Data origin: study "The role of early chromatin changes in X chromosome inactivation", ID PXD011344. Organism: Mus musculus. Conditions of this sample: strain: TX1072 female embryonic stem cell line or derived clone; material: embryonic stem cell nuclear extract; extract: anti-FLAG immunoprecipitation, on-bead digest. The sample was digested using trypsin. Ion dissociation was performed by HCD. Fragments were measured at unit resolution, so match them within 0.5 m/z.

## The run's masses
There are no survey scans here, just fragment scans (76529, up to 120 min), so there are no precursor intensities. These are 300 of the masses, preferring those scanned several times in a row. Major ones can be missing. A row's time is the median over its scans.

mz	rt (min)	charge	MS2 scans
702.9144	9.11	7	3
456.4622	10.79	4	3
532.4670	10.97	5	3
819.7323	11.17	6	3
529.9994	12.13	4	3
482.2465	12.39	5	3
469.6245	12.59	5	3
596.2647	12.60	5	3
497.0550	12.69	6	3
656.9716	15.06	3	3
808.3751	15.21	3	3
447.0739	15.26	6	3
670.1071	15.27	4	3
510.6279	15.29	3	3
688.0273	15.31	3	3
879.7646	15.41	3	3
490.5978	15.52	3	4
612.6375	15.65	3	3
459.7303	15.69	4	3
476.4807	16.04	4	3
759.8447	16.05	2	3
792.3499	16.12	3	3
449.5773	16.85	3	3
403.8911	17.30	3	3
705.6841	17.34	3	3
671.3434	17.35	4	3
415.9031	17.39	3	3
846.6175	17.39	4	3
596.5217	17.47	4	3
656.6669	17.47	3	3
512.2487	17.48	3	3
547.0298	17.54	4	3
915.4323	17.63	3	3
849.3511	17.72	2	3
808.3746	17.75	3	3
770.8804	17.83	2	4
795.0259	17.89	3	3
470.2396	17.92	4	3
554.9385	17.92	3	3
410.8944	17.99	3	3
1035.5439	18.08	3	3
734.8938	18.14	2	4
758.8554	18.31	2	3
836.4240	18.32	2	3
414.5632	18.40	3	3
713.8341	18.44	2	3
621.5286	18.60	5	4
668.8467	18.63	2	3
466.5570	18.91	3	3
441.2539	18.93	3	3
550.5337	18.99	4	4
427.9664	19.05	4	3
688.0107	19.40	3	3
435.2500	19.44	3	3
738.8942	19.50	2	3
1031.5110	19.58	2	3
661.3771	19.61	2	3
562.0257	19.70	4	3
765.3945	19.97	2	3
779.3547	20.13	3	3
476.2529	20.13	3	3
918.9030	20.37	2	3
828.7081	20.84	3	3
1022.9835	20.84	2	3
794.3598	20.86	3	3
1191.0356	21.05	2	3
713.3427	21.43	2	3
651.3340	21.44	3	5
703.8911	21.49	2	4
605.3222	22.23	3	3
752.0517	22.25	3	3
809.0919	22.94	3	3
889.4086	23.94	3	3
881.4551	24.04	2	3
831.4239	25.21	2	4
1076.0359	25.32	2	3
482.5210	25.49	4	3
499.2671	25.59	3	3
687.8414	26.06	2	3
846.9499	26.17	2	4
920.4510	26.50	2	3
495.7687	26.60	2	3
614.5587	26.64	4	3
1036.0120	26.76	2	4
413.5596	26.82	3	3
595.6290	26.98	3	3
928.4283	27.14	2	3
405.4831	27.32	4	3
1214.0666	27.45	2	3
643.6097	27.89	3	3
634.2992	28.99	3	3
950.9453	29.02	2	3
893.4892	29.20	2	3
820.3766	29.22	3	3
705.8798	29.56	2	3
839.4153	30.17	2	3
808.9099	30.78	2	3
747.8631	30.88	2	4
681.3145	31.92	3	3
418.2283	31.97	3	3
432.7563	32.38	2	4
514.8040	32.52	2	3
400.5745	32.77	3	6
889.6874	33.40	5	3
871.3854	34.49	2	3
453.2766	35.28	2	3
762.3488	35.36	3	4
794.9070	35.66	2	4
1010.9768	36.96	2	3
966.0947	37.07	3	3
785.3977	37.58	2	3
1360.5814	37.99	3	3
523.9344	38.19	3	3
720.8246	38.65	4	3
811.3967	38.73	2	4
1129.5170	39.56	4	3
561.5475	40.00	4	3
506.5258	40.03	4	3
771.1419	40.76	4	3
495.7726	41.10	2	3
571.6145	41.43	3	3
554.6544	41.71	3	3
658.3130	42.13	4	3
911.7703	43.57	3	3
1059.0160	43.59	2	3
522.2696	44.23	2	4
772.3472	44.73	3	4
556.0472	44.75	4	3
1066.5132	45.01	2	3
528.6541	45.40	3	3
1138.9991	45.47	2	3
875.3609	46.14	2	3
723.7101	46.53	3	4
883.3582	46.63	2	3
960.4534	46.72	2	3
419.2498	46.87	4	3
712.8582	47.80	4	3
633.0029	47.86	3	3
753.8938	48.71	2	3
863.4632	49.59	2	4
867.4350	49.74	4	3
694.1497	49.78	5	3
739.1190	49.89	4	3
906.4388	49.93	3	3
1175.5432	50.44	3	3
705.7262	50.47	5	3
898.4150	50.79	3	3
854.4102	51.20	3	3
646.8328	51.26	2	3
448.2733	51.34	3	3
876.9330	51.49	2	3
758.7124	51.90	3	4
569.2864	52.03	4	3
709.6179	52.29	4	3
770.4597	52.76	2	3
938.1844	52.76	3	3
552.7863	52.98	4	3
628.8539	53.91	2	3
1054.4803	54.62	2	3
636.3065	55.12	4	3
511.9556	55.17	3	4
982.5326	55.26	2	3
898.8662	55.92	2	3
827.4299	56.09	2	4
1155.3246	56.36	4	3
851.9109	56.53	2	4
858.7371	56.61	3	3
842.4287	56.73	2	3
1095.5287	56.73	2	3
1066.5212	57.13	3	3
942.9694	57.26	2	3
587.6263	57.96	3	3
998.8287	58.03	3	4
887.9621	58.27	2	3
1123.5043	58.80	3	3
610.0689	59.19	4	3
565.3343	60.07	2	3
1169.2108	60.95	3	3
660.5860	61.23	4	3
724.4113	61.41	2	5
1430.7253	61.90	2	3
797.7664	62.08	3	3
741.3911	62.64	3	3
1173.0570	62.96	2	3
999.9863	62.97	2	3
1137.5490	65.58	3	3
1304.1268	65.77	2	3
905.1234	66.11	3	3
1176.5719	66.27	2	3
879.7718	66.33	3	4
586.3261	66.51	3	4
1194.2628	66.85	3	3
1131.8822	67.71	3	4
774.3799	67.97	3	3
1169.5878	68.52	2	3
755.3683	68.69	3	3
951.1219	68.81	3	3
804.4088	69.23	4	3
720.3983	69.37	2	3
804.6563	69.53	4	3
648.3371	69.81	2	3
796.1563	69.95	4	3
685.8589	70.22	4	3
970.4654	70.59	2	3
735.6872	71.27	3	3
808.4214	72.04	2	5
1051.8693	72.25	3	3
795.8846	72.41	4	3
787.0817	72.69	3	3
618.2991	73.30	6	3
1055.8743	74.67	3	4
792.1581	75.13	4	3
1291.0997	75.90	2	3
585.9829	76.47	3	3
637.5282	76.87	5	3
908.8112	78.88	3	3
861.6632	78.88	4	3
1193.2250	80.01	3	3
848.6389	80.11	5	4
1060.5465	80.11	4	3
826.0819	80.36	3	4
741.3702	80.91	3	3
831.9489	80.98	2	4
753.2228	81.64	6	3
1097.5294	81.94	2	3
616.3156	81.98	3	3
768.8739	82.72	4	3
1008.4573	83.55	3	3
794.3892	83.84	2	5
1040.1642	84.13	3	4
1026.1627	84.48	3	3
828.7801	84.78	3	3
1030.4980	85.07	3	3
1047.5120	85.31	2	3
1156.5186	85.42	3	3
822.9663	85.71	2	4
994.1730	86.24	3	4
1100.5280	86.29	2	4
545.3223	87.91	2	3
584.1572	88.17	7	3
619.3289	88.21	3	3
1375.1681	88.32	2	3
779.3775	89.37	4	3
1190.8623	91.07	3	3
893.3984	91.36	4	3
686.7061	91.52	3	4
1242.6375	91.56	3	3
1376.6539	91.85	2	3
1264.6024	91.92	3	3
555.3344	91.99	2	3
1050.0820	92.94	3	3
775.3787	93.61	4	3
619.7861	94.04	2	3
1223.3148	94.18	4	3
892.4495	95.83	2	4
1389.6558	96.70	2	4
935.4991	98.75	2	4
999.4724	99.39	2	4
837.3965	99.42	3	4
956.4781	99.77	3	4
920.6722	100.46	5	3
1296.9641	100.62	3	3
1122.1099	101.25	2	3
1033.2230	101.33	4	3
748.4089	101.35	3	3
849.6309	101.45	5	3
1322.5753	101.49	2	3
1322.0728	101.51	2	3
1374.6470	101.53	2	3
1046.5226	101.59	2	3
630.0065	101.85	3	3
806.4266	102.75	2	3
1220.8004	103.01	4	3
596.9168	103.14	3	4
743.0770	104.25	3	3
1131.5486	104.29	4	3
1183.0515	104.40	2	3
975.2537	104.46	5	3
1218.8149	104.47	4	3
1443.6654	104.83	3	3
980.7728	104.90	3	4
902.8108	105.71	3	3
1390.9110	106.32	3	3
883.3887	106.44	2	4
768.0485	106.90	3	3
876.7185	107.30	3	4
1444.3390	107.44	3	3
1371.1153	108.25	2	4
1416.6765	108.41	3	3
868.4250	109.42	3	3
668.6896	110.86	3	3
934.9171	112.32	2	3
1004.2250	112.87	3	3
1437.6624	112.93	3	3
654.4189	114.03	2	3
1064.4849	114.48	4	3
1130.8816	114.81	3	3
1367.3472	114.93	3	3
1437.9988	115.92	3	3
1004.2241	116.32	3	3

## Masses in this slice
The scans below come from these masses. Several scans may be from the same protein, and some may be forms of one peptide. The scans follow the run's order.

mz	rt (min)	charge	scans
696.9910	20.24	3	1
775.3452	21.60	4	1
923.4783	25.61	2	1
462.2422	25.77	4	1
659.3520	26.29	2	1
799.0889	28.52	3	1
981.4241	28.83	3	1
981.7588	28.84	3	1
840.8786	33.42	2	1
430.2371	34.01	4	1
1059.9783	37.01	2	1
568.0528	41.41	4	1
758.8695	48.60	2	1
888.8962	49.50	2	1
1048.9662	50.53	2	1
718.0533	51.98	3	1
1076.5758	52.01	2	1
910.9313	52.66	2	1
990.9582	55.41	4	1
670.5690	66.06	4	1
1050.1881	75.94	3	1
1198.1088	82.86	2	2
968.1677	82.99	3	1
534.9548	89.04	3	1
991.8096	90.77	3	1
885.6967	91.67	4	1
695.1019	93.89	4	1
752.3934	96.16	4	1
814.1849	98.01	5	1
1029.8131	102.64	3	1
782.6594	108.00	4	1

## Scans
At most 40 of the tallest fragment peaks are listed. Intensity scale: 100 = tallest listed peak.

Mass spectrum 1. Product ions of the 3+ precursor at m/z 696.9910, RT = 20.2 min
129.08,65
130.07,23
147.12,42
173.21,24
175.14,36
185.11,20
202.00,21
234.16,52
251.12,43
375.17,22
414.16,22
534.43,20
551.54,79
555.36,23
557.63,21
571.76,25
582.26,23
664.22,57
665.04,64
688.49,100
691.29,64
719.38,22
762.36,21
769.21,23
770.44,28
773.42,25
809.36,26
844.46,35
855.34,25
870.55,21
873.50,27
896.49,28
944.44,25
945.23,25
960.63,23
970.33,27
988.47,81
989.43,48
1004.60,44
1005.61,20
Fragment matches: y1-18 (129.08) | y1 (147.12) | y2 (234.16) | b10-18(2+) (534.43) | y11(2+) (551.54) | b11(2+) (571.76) | prec-18(3+) (691.29) | y7 (773.42) | y8 (844.46) | b8-18 (855.34) | b8 (873.50) | b9-18 (970.33) | b9 (988.47) | b9 isotope (989.43) | y10 (1004.60) | y10 isotope (1005.61)
Sequences that fit:
1) ENSRAEGEDPGCANQALISK - 0.90

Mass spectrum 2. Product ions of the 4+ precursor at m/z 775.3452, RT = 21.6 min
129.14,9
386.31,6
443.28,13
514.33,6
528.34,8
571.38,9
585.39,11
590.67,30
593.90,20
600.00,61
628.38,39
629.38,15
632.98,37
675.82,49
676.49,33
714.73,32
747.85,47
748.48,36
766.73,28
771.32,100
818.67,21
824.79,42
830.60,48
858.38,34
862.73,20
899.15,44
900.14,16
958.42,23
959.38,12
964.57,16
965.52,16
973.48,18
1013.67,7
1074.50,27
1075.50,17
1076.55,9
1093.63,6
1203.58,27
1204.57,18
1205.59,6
Fragment matches: a1 (129.14) | y4 (386.31) | y5 (443.28) | y6 (514.33) | b6 (528.34) | y7 (571.38) | y18(3+) (590.67) | b17(3+) (600.00) | y8 (628.38) | b18(3+) (632.98) | b19(3+) (675.82) | y21(3+) (714.73) | b21(3+) (747.85) | b23(3+) (824.79) | b16(2+) (830.60) | y10 (858.38) | b25(3+) (862.73) | b17(2+) (899.15) | b10 (958.42) | b10 isotope (959.38) | y11 (973.48) | y12 (1074.50) | y12 isotope (1075.50) | y13 (1203.58) | y13 isotope (1204.57)
Sequences that fit:
1) RAGAGDEADDERSELSHVETDTEGGAGPGGR - 0.90

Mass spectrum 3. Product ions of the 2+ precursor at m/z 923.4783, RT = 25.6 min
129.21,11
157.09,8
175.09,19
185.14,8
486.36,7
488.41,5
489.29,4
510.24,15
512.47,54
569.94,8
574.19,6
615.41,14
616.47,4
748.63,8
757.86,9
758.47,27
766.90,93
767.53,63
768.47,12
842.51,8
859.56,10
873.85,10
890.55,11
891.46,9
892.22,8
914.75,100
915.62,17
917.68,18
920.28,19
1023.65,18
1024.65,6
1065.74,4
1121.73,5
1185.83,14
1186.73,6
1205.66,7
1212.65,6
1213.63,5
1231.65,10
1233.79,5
Fragment matches: y1 (175.09) | b2 (185.14) | y4 (486.36) | y8(2+) (512.47) | y9(2+) (569.94) | y5 (615.41) | y5 isotope (616.47) | y13-18(2+) (757.86) | y13(2+) (766.90) | prec-18(2+) (914.75) | y8 (1023.65) | y8 isotope (1024.65) | y9-17 (1121.73) | b11 (1231.65)
Sequences that fit:
1) ALEPPAEDHRDEVVLR - 0.90

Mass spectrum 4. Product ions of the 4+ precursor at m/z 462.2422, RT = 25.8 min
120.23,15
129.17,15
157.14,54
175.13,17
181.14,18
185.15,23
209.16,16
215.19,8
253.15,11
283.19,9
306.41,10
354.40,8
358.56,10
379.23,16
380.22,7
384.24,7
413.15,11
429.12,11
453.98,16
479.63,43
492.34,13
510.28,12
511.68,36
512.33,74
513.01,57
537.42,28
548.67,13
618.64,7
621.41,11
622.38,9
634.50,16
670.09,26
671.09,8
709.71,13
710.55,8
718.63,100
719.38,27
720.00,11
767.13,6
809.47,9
The same neutral mass as scan 3, in a different charge state and at about the same time. The peaks in common include that scan's b2, y1, y8(2+) and y13(2+).
Fragment matches: a2 or y1-18 (157.14) | y1 (175.13) | b2 (185.15) | y12(3+) (479.63) | y13(3+) (511.68) | y8(2+) (512.33) | y10(2+) (634.50) | y11(2+) (670.09) | y12(2+) (718.63) | y13(2+) (767.13)
Sequences that fit:
1) ALEPPAEDHRDEVVLR - 0.99

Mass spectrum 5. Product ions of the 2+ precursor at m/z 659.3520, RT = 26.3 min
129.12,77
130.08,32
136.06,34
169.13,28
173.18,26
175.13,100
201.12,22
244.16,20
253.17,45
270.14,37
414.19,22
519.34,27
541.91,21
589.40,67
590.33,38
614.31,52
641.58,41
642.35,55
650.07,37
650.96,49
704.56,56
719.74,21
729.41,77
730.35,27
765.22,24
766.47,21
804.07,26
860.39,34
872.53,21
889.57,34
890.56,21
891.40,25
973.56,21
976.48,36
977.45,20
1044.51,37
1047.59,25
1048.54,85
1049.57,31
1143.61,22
Fragment matches: y1 (175.13) | b2-17 (253.17) | b2 (270.14) | y5 (589.40) | b6 (614.31) | prec-18(2+) (650.07) | y6 (704.56) | b7 (729.41) | b7 isotope (730.35) | b8 (860.39) | y8-18 (872.53) | b9 (973.56) | b10 (1044.51) | y10 (1048.54) | y10 isotope (1049.57) | b11 (1143.61)
Sequences that fit:
1) LRGTADDMLAVR - 0.99

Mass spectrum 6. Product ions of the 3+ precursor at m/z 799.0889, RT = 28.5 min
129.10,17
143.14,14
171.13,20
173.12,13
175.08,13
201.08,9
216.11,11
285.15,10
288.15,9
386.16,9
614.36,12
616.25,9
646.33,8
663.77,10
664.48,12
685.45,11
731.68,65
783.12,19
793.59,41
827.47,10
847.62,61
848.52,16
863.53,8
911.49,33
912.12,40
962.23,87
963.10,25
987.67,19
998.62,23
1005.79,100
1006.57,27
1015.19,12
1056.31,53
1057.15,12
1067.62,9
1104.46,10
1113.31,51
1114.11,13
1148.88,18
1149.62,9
Fragment matches: a2 or b3(2+) (143.14) | b2 (171.13) | y3(2+) (173.12) | y1 (175.08) | b3 (285.15) | b4 (386.16) | y6 (614.36) | y7 (685.45) | y16(2+) (731.68) | y9 (827.47) | y18(2+) (847.62) | y19(2+) (911.49) | y20(2+) (962.23) | y21(2+) (1005.79) | y22(2+) (1056.31) | y23(2+) (1113.31) | y24(2+) (1148.88)
Sequences that fit:
1) VANTSTQTMGPR[+14.0157]PAAAAAAATPAVR - 0.85

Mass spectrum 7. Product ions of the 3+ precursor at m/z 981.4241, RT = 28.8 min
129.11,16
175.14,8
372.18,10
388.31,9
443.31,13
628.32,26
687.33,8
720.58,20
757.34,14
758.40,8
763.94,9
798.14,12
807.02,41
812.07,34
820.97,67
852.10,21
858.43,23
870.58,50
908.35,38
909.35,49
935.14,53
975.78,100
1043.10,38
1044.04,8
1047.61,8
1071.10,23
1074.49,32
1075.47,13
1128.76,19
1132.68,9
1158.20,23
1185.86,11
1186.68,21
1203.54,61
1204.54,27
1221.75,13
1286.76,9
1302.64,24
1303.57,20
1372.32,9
Against scan 2, this peptide measures about 156.10 Da lighter. Shared peaks include that scan's y5, y8, y10, y12 and y13. Shifted by that mass: that scan's b6 to 372.18 (b5 here).
Fragment matches: b2 (129.11) | y1 (175.14) | b5 (372.18) | y5 (443.31) | y8 (628.32) | b8 (687.33) | y15(2+) (720.58) | y9 (757.34) | y9 isotope (758.40) | y16(2+) (763.94) | b16-18(2+) or y17-17(2+) (812.07) | y10 (858.43) | b17(2+) (870.58) | b18(2+) (935.14) | prec-18(3+) (975.78) | b20(2+) (1043.10) | y21(2+) (1071.10) | y12 (1074.49) | y12 isotope (1075.47) | y22(2+) (1128.76) | b22(2+) (1158.20) | b23(2+) (1186.68) | y13 (1203.54) | y13 isotope (1204.54) | y24(2+) (1221.75) | y14 (1302.64) | y27(2+) (1372.32)
Sequences that fit:
1) AGAGDEADDERSELSHVETDTEGGAGPGGR - 0.99

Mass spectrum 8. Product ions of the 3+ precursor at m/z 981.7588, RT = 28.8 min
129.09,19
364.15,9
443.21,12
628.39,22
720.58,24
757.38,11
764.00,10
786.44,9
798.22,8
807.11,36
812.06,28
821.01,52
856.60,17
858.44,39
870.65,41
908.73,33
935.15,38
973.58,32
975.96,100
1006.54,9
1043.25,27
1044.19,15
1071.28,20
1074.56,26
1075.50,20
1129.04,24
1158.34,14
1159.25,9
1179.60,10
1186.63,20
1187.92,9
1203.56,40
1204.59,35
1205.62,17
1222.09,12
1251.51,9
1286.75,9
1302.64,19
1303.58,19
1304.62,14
Fragment matches: b2 (129.09) | y5 (443.21) | y8 (628.39) | y15(2+) (720.58) | y9 (757.38) | y16(2+) (764.00) | b16-18(2+) or y17-17(2+) (812.06) | y10 (858.44) | b17(2+) (870.65) | b18(2+) (935.15) | y11 (973.58) | y20(2+) (1006.54) | b20(2+) (1043.25) | y21(2+) (1071.28) | y12 (1074.56) | y12 isotope (1075.50) | b22(2+) (1158.34) | y13 (1203.56) | y13 isotope (1204.59) | y14 (1302.64) | b13 (1303.58) | b13 isotope (1304.62)
Sequences that fit:
1) AGAGDEADDERSELSHVETDTEGGAGPGGR at M+1 - 0.60

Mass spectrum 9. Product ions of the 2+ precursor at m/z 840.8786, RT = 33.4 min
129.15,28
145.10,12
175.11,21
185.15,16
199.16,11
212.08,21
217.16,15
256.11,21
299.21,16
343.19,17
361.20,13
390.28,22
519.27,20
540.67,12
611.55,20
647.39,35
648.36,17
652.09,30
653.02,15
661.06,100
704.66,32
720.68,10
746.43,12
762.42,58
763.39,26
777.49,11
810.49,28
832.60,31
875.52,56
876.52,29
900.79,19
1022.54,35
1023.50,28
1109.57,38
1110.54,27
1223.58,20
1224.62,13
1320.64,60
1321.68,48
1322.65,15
Fragment matches: b2 (145.10) | y1 (175.11) | b3-18 (256.11) | b4-18 (343.19) | b4 (361.20) | y3 (390.28) | y4 (519.27) | y5 (647.39) | y5 isotope (648.36) | y11-18(2+) (652.09) | y11(2+) (661.06) | y12(2+) (704.66) | y6 (762.42) | y6 isotope (763.39) | y7 (875.52) | y7 isotope (876.52) | y8 (1022.54) | y8 isotope (1023.50) | y9 (1109.57) | y9 isotope (1110.54) | y10 (1223.58) | y10 isotope (1224.62) | y11 (1320.64) | y11 isotope (1321.68)
Sequences that fit:
1) GSESPNSFLDQESQR - 0.99

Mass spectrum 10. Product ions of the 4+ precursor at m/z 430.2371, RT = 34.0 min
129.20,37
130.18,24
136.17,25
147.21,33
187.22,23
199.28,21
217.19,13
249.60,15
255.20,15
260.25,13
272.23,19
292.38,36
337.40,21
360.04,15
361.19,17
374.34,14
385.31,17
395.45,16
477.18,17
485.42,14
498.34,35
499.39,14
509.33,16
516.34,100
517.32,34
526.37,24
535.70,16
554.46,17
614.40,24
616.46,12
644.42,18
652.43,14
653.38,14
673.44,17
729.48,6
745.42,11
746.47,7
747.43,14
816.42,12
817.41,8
Fragment matches: y1-18 (129.20) | Imm-Y (136.17) | y1 (147.21) | a2 (199.28) | b4(2+) (249.60) | y2 (260.25) | y3 (361.19) | b7-18(2+) (374.34) | y7(2+) (477.18) | b4 (498.34) | b4 isotope (499.39) | y9(2+) (554.46) | b7-18 (747.43) | y6 (816.42) | y6 isotope (817.41)
Sequences that fit:
1) LIRDLPGHYYETLK - 0.99

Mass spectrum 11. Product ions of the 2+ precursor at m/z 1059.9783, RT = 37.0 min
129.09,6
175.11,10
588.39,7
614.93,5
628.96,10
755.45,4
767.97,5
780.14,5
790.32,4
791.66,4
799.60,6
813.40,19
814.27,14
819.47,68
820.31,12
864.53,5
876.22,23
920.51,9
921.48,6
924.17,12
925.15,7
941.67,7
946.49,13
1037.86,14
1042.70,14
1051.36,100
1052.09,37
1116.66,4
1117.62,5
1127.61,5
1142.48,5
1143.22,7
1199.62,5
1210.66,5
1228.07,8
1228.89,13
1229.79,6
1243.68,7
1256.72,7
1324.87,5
Fragment matches: y1 (175.11) | y5 (588.39) | y11(2+) (628.96) | y16-18(2+) (864.53) | prec-18(2+) (1051.36) | y10 (1127.61) | y11 (1256.72)
Sequences that fit:
1) QMNLGFGDESPEPEARGER - 0.90

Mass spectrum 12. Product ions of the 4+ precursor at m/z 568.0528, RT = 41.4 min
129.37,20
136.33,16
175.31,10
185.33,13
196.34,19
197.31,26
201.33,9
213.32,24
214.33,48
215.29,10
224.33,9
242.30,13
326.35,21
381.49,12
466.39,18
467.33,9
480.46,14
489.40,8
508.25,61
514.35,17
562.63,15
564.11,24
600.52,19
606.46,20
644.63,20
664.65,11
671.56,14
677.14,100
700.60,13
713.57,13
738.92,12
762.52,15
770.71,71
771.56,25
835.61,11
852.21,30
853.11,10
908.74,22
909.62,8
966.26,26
Fragment matches: y1 (175.31) | a2 (214.33) | b2 (242.30) | y5 (600.52) | y16(3+) (644.63) | y11(2+) (664.65) | b11(2+) (671.56) | y17(3+) (677.14) | y6 (713.57) | y13(2+) (770.71) | b14(2+) (835.61) | y14(2+) (852.21) | y15(2+) (908.74) | y16(2+) (966.26)
Sequences that fit:
1) QIPDLYPDRNESQISKIPR - 0.99

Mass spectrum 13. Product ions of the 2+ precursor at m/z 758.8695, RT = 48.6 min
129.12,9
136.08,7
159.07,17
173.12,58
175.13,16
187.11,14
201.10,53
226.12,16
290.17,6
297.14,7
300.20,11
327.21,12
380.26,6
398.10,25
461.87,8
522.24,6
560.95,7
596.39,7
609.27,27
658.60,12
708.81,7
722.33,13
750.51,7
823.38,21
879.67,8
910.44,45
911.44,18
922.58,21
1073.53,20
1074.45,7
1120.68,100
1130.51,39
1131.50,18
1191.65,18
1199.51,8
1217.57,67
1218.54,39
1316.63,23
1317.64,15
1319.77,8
Fragment matches: Imm-Y (136.08) | a2 (173.12) | y1 (175.13) | b2 (201.10) | y2 (290.17) | b3 (300.20) | y4 (522.24) | y5 (609.27) | y6 (722.33) | y7 (823.38) | y8 (910.44) | y8 isotope (911.44) | y9 (1073.53) | y9 isotope (1074.45) | y10 (1130.51) | y10 isotope (1131.50) | y11-18 (1199.51) | y11 (1217.57) | y11 isotope (1218.54) | y12 (1316.63) | y12 isotope (1317.64)
Sequences that fit:
1) SIVSGYSTLSTMDR - 0.99

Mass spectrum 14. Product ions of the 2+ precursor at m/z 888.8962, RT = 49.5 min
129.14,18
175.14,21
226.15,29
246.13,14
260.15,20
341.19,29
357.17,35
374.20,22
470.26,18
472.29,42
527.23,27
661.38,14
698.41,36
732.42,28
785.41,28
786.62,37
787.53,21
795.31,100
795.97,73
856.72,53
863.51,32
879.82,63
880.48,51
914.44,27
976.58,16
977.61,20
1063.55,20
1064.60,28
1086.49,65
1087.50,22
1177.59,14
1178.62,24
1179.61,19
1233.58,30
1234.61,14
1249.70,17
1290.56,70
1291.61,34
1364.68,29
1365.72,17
Against scan 11, the neutral mass is about 342.16 Da lighter. The peaks in common include that scan's y1. Moved by the same mass: that scan's y5 to 246.13 (y2 here), y10 to 785.41 (y7 here), y11 to 914.44 (y8 here).
Fragment matches: y1 (175.14) | y2 (246.13) | b2 (260.15) | b3-17 (357.17) | b3 (374.20) | b4-17 (470.26) | y4 (472.29) | b5-17 (527.23) | y6 (698.41) | y7 (785.41) | b8 (863.51) | prec-18(2+) (879.82) | y8 (914.44) | y10 (1086.49) | y10 isotope (1087.50) | y11 (1233.58) | y11 isotope (1234.61) | y12 (1290.56) | y12 isotope (1291.61)
Sequences that fit:
1) QMNLGFGDESPEPEAR - 0.99

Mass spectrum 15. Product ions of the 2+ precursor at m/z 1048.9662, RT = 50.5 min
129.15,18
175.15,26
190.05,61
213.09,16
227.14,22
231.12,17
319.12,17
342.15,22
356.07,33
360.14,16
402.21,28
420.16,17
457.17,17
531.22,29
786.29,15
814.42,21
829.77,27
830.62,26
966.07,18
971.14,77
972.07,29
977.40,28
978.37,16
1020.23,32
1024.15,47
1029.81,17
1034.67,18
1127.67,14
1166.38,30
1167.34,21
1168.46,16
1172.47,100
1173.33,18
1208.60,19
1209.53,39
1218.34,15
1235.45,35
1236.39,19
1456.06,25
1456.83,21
Fragment matches: none made
Sequences that fit: no peptide assigned

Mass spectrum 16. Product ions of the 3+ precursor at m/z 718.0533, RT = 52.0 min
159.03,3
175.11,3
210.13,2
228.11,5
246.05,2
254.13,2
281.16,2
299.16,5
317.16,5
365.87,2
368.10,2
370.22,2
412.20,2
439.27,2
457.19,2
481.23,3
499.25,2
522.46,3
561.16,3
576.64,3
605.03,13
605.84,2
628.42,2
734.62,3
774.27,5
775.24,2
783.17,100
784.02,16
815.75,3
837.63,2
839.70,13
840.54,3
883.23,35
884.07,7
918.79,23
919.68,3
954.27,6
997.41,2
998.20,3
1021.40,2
Fragment matches: b2 (159.03) | y1 (175.11) | b3-18 (228.11) | b4-18 (299.16) | b4 (317.16) | b6-18 (457.19) | y15(3+) (522.46) | y11(2+) (605.03) | y14(2+) (734.62) | y15(2+) (783.17) | y16(2+) (839.70) | y17(2+) (883.23) | y18(2+) (918.79) | y19(2+) (954.27) | y20(2+) (997.41)
Sequences that fit:
1) ASSAASLPSGDLGALQGLPQRR - 0.90

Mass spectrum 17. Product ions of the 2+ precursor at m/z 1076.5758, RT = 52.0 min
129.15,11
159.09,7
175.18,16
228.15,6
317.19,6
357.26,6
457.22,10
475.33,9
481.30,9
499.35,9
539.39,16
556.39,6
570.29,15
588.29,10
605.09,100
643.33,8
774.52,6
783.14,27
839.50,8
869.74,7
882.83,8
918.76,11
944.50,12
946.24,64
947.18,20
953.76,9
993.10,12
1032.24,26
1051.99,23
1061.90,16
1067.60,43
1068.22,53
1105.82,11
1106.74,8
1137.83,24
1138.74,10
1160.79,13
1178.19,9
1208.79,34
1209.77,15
The same neutral mass as scan 16, in a different charge state and at about the same time. Shared peaks include that scan's b2, b4, y1, y11(2+), y15(2+), y16(2+) and y18(2+).
Fragment matches: b2 (159.09) | y1 (175.18) | b3-18 (228.15) | b4 (317.19) | b6-18 (457.22) | b6 (475.33) | y4-17 (539.39) | y4 (556.39) | b7-18 (570.29) | b7 (588.29) | y11(2+) (605.09) | y15(2+) (783.14) | y16(2+) (839.50) | y18(2+) (918.76) | b11 (944.50) | y21-18(2+) (1032.24) | prec-18(2+) (1067.60) | y11 (1208.79) | y11 isotope (1209.77)
Sequences that fit:
1) ASSAASLPSGDLGALQGLPQRR - 0.90

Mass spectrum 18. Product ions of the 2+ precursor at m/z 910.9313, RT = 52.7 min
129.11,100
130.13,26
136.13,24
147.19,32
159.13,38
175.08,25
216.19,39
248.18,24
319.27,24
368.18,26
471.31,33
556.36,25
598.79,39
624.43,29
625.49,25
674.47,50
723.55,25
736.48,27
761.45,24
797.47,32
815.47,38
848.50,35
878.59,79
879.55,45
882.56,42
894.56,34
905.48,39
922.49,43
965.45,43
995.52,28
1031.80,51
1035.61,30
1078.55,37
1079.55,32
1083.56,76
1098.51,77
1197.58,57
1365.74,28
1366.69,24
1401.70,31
Fragment matches: y1-18 (129.11) | y1 (147.19) | b2 (216.19) | y2 (248.18) | y3 (319.27) | b6 (624.43) | y6 (674.47) | b7 (723.55) | y7 (761.45) | y8 (848.50) | y9 (995.52) | y10 (1098.51) | y11 (1197.58) | y13 (1401.70)
Sequences that fit:
1) SKGFGFVCFSSPEEATK - 0.99

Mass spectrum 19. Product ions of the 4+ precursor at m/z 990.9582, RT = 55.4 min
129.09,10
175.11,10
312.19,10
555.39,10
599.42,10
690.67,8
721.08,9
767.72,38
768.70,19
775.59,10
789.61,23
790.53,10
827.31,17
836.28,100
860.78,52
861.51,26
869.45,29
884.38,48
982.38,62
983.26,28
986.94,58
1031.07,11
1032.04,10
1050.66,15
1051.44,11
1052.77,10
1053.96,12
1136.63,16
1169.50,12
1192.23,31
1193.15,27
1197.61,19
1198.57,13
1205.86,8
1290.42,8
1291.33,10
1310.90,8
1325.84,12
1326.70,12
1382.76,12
Fragment matches: y1 (175.11) | y2 (312.19) | y4 (555.39) | y10(2+) (599.42) | b13(2+) (721.08) | b14(2+) (789.61) | b23(3+) (860.78) | y7 (869.45) | b24(3+) (884.38) | y8 (982.38) | y8 isotope (983.26) | b18(2+) (1031.07) | y19(2+) (1050.66) | y21(2+) (1192.23) | y10 (1197.61) | y10 isotope (1198.57) | b23(2+) (1290.42) | y11 (1310.90) | b24(2+) (1325.84)
Sequences that fit:
1) SASQDRLEDVTTHHPWPCSTSQDALSQLGQEGWHR at M+1 - 0.85

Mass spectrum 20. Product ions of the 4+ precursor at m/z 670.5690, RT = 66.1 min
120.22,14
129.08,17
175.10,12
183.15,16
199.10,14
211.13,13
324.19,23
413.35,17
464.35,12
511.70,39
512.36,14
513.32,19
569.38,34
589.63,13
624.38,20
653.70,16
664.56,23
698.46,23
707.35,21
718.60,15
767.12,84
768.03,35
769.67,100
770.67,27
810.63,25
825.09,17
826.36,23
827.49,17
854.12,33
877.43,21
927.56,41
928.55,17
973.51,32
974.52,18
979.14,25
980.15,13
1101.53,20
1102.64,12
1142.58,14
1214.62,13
Fragment matches: Imm-F (120.22) | y1 (175.10) | b2-17 (199.10) | y14(3+) (511.70) | y11(2+) (589.63) | b6 (624.38) | y6 (707.35) | y13(2+) (718.60) | y14(2+) (767.12) | y15(2+) (810.63) | b8 (826.36) | y16(2+) (854.12) | y8 (877.43) | y17(2+) (927.56) | b9 (973.51) | b9 isotope (974.52) | y18(2+) (979.14)
Sequences that fit:
1) SKGFGFVCFSSPEEATKAVTEMNGR - 0.99

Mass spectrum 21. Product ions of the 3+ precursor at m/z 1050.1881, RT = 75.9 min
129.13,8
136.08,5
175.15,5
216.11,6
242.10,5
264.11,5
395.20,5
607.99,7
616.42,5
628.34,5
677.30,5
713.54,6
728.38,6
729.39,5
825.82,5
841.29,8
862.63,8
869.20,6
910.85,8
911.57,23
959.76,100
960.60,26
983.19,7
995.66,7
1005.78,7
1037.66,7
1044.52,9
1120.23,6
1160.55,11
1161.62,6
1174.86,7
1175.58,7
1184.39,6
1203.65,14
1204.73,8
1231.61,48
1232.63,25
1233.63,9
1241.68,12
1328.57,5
Fragment matches: Imm-Y (136.08) | y1 (175.15) | b3-18 (242.10) | y3 (395.20) | b12(2+) (616.42) | b14(2+) (713.54) | y6 (728.38) | y7 (841.29) | y16(2+) (862.63) | y17(2+) (910.85) | y18(2+) (959.76) | b20(2+) (983.19) | prec-18(3+) (1044.52) | b11 (1160.55) | b11 isotope (1161.62) | a12 (1203.65) | b12 (1231.61) | b12 isotope (1232.63) | y11 (1241.68) | b13 (1328.57)
Sequences that fit:
1) TSACPSRDLTQAPPPSGLQGLDDIGYIGYR - 0.90

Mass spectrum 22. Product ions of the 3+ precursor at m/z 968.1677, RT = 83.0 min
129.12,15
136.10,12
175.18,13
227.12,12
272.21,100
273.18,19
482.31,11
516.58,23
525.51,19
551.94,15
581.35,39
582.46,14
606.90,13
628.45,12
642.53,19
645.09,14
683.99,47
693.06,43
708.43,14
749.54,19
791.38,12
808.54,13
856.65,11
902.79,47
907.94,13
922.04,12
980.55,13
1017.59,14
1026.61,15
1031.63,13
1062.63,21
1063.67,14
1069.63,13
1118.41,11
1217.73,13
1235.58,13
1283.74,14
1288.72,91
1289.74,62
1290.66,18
Fragment matches: Imm-Y (136.10) | y1 (175.18) | y2 (272.21) | y5 (581.35) | y5 isotope (582.46) | b11(2+) (606.90) | b12(2+) (642.53) | y12(2+) (645.09) | b13-18(2+) (683.99) | b13(2+) (693.06) | b14-18(2+) (749.54) | b16(2+) or y24(3+) (856.65) | b10 (1026.61) | y10 (1062.63) | y10 isotope (1063.67) | b20(2+) (1069.63) | y23(2+) (1235.58) | b12 (1283.74) | y12 (1288.72) | y12 isotope (1289.74)
Sequences that fit:
1) TYAPPTRAPAWATMVPEPISALPPDPR - 0.90

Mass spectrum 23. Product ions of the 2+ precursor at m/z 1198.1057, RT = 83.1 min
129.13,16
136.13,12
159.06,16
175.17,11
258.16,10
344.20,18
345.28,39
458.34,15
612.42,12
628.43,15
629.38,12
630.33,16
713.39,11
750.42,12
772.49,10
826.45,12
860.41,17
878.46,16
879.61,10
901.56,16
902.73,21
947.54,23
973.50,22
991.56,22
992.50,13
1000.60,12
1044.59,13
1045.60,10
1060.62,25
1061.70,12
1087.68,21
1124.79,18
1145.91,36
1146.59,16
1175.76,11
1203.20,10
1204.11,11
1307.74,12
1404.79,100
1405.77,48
Fragment matches: y1-18 (129.13) | Imm-Y (136.13) | b3-18 (344.20) | y3 (345.28) | y4 (458.34) | b7 (750.42) | y7 (772.49) | b8-18 (860.41) | b8 (878.46) | b8 isotope (879.61) | y8 (901.56) | b9-18 (973.50) | b9 (991.56) | b9 isotope (992.50) | y9 (1000.60) | a10 (1060.62) | y10 (1087.68) | y21(2+) (1124.79) | y12 (1307.74) | y13 (1404.79) | y13 isotope (1405.77)
Sequences that fit:
1) FTIADSDQLPGYSVETNVLPTK - 0.99

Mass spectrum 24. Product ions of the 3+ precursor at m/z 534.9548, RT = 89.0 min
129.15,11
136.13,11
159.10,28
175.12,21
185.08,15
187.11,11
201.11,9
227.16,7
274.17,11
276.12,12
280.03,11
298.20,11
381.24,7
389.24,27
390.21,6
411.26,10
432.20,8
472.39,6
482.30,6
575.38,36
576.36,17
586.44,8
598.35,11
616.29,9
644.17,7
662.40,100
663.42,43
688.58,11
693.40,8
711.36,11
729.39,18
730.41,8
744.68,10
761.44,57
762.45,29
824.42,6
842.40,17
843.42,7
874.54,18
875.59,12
Fragment matches: y1 (175.12) | y2 (276.12) | y6(2+) (381.24) | y3 (389.24) | y3 isotope (390.21) | b5 (432.20) | y4 (575.38) | y4 isotope (576.36) | y10(2+) (586.44) | b7 (616.29) | y5 (662.40) | y5 isotope (663.42) | b8-18 (711.36) | b8 (729.39) | b8 isotope (730.41) | y6 (761.44) | y6 isotope (762.45) | b9-18 (824.42) | b9 (842.40) | b9 isotope (843.42) | y7 (874.54) | y7 isotope (875.59)
Sequences that fit:
1) ASSGEPSLLVSWLTR - 0.99

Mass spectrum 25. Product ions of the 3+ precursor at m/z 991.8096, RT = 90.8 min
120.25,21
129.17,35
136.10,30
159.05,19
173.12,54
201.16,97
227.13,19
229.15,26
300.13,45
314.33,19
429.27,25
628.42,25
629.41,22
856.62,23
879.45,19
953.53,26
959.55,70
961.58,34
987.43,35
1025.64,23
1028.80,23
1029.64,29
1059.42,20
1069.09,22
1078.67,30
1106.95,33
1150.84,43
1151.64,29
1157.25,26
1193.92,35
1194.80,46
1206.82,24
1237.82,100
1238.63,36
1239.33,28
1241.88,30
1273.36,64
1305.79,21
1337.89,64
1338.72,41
Fragment matches: y1-18 (129.17) | a2 (173.12) | b2 (201.16) | b3 (300.13) | b4 (429.27) | y16(2+) (879.45) | y9 (1025.64) | y19(2+) (1028.80) | y20(2+) (1078.67) | y21(2+) (1106.95) | y22(2+) (1150.84) | y23(2+) (1193.92) | y24(2+) (1237.82) | y25(2+) (1273.36) | y26(2+) (1337.89)
Sequences that fit:
1) SLVEASSSGVSVLSLCEKGDAMIM[+15.9949]EETGK - 0.60
2) SLVEASSSGVSVLSLCEKGDAM[+15.9949]IMEETGK - 0.30

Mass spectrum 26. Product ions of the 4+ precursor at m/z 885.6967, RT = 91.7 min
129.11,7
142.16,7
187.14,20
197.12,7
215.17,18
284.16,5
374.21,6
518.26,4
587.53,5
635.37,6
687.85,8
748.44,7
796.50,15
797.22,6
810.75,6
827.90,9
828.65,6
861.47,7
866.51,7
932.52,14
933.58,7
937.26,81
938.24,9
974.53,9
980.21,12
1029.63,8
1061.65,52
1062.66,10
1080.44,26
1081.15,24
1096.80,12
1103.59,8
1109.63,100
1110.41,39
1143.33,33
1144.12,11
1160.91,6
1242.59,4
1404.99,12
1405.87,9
Fragment matches: a2 (187.14) | b2-18 (197.12) | b2 (215.17) | b3-18 (284.16) | y11(2+) (587.53) | y6 (635.37) | y13(2+) (687.85) | y7 (748.44) | y22(3+) (828.65) | y8 (861.47) | y23(3+) (866.51) | y9 (932.52) | y9 isotope (933.58) | y25(3+) (937.26) | y26(3+) or y18-17(2+) (980.21) | y28(3+) (1061.65) | y29(3+) (1080.44) | y20(2+) (1096.80) | y30(3+) (1109.63) | y31(3+) (1143.33) | y21(2+) (1160.91) | y22(2+) (1242.59) | y25(2+) (1404.99)
Sequences that fit:
1) ITSGPFEPDLYKSEMEVQDAELKALLQSSASR - 0.99

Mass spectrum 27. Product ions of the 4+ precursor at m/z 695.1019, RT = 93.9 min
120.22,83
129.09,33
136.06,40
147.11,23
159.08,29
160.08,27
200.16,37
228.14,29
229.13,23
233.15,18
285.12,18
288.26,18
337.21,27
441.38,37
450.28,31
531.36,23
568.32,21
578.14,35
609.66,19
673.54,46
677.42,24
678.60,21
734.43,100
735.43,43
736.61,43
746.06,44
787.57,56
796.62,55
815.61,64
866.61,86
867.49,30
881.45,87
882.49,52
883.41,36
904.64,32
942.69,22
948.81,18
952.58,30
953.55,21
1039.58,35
Fragment matches: Imm-F (120.22) | y1-18 (129.09) | Imm-Y (136.06) | y1 (147.11) | a2 (200.16) | b2 (228.14) | y2-17 (233.15) | y3 (337.21) | y8(2+) (441.38) | y4 (450.28) | b14(3+) (531.36) | b16(3+) (609.66) | y6 (677.42) | y7 (734.43) | y7 isotope (735.43) | b13(2+) (746.06) | b14-18(2+) (787.57) | b14(2+) (796.62) | y8 (881.45) | y8 isotope (882.49) | b16-18(2+) (904.64) | b17(2+) (948.81) | y9 (952.58) | y9 isotope (953.55) | y10 (1039.58)
Sequences that fit:
1) NLDKSIDNKALYDTFSAFGNILSCK - 0.90

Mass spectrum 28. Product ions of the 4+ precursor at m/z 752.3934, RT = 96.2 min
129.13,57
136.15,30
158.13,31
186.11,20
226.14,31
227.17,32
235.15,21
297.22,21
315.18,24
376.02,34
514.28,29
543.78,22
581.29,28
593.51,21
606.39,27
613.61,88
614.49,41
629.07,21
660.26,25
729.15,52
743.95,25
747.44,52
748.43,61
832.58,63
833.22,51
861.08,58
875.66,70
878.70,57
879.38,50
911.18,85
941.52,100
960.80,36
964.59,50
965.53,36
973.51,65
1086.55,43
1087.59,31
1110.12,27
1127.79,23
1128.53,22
Fragment matches: a1 or y1-18 (129.13) | b2(2+) (136.15) | b9(2+) (543.78) | b10(2+) (593.51) | y5 (606.39) | b11(2+) (629.07) | b5 (660.26) | b6 (747.44) | y19(2+) (960.80) | b8 (973.51) | b9 (1086.55) | b9 isotope (1087.59)
Sequences that fit:
1) RNEFLSPELVAAASAVADSLPFDKQ[+0.9840]TTK - 0.25
2) RNEFLSPELVAAASAVADSLPFDKQTTK at M+1 - 0.10

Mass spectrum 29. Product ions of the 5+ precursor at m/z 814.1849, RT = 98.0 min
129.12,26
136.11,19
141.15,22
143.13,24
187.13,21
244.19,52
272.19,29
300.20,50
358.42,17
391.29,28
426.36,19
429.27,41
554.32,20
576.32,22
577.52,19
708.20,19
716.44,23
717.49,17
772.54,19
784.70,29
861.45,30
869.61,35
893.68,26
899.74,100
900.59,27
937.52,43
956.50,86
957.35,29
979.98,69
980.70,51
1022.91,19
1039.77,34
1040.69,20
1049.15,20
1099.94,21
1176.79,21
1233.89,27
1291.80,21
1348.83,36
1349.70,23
Fragment matches: y1-18 (129.12) | Imm-Y (136.11) | y2 (244.19) | a2 (272.19) | b2 (300.20) | y3 (391.29) | b3 (429.27) | b4 (576.32) | y11(2+) (708.20) | b6 (772.54) | y19(3+) (784.70) | y21(3+) (861.45) | y22(3+) (899.74) | y23(3+) (937.52) | y24(3+) (956.50) | y25(3+) (979.98) | y26(3+) (1022.91) | y8 or y16(2+) (1039.77) | y20(2+) (1233.89) | y22(2+) (1348.83)
Sequences that fit:
1) LWEFPVNNEAGLDDDGSEFHEHIFLDKYLEDFPK at M+1 - 0.95

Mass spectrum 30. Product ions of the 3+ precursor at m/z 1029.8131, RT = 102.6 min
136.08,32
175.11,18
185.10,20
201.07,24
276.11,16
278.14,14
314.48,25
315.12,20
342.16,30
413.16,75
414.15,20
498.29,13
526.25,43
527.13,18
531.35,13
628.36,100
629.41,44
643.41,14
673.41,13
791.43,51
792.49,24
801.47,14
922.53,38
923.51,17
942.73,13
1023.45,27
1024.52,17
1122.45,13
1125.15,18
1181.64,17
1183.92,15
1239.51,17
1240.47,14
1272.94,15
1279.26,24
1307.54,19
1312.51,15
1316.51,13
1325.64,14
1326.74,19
Fragment matches: Imm-Y (136.08) | y1 (175.11) | b2 (201.07) | y5 (531.35) | y6 (628.36) | y6 isotope (629.41) | y7 (791.43) | y7 isotope (792.49) | y8 (922.53) | y9 (1023.45) | y9 isotope (1024.52) | y11 (1181.64) | b23(2+) (1279.26) | b24(2+) or y13-18 (1307.54) | y13 (1325.64)
Sequences that fit:
1) CD[-18.0106]IDIRKDLYANNVM[+15.9949]SGGTTMYPGIADR - 0.30

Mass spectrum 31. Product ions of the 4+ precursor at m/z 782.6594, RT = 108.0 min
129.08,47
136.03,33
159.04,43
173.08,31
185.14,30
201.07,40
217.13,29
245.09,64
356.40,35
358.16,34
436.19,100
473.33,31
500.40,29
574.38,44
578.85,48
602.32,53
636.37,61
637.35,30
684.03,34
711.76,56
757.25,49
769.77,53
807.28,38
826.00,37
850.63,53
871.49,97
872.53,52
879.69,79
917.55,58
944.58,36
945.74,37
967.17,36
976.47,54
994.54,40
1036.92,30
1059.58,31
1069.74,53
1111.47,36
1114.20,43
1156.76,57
Fragment matches: y1-18 (129.08) | y5 (574.38) | b16(2+) (807.28) | y8 (871.49) | y8 isotope (872.53) | y16(2+) (879.69) | y10 (1059.58) | y11 (1156.76)
Sequences that fit:
1) VAPLATTEDSLASIPFIDEPTSPSIDLQAK at M+1 - 0.60

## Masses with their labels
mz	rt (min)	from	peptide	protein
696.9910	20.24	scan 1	ENSRAEGEDPGCANQALISK	Arhgap23
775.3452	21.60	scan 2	RAGAGDEADDERSELSHVETDTEGGAGPGGR	Arhgap23
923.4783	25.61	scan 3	ALEPPAEDHRDEVVLR	Arhgap23
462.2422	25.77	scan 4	ALEPPAEDHRDEVVLR	Arhgap23
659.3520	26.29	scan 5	LRGTADDMLAVR	Arhgap23
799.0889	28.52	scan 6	VANTSTQTMGPR[+14.0157]PAAAAAAATPAVR	Pabpc1
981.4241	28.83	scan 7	AGAGDEADDERSELSHVETDTEGGAGPGGR	Arhgap23
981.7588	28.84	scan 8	AGAGDEADDERSELSHVETDTEGGAGPGGR at M+1 (uncertain)	Arhgap23, if the peptide is right
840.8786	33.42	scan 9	GSESPNSFLDQESQR	Cnksr3
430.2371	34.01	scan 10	LIRDLPGHYYETLK	Arhgap23
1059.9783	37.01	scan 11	QMNLGFGDESPEPEARGER	Arhgap23
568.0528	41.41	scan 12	QIPDLYPDRNESQISKIPR	Sgo2a
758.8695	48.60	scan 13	SIVSGYSTLSTMDR	Arhgap23
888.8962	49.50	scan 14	QMNLGFGDESPEPEAR	Arhgap23
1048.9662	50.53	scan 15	not assigned	-
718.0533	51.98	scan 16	ASSAASLPSGDLGALQGLPQRR	Arhgap23
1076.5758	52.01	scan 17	ASSAASLPSGDLGALQGLPQRR	Arhgap23
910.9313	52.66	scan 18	SKGFGFVCFSSPEEATK	Pabpc1 (or a close relative)
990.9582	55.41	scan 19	SASQDRLEDVTTHHPWPCSTSQDALSQLGQEGWHR at M+1	Arhgap23
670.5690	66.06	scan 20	SKGFGFVCFSSPEEATKAVTEMNGR	Pabpc1 (or a close relative)
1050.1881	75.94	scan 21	TSACPSRDLTQAPPPSGLQGLDDIGYIGYR	Arhgap23
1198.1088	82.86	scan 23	FTIADSDQLPGYSVETNVLPTK	Cnksr3
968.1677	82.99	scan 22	TYAPPTRAPAWATMVPEPISALPPDPR	Arhgap23
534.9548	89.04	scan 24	ASSGEPSLLVSWLTR	Cnksr3
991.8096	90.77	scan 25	SLVEASSSGVSVLSLCEKGDAMIM[+15.9949]EETGK (site uncertain)	Pa2g4
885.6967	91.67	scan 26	ITSGPFEPDLYKSEMEVQDAELKALLQSSASR	Pa2g4
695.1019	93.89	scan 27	NLDKSIDNKALYDTFSAFGNILSCK	Pabpc1
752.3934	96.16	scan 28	RNEFLSPELVAAASAVADSLPFDKQ[+0.9840]TTK (only a guess)	Mrps31, if the peptide is right
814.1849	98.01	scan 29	LWEFPVNNEAGLDDDGSEFHEHIFLDKYLEDFPK at M+1	Mrps31
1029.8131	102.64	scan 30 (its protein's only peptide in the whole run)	CD[-18.0106]IDIRKDLYANNVM[+15.9949]SGGTTMYPGIADR (only a guess)	Acta1, if the peptide is right (rests on one peptide)
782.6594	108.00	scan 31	VAPLATTEDSLASIPFIDEPTSPSIDLQAK at M+1 (uncertain)	Arhgap23, if the peptide is right

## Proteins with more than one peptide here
- Scans 1, 2, 3, 4, 5, 7, 10, 11, 13, 14, 16, 17, 19, 21 and 22: 13 peptides of Rho GTPase-activating protein 23 (Arhgap23, Q69ZH9). These scans cover residues 194-220, 314-348, 389-418, 475-490, 506-524, 801-820, 1016-1029, 1236-1249, 1259-1289, 1371-1382 and 1452-1473 of its 1483 residues. Scans 8 and 31 may belong here too.
- Scans 6, 18, 20 and 27: 4 peptides of Polyadenylate-binding protein 1 (Pabpc1, P29341). These scans cover residues 105-129, 332-356 and 482-506 of its 636 residues. 2 of the peptides could also come from a close relative.
- Scans 9, 23 and 24: 3 peptides of Connector enhancer of kinase suppressor of ras 3 (Cnksr3, Q8BMA3). These scans cover residues 380-394, 397-418 and 535-549 of its 555 residues.
- Scans 25 and 26: 2 peptides of Proliferation-associated protein 2G4 (Pa2g4, P50580). These scans cover residues 34-62 and 333-364 of its 394 residues.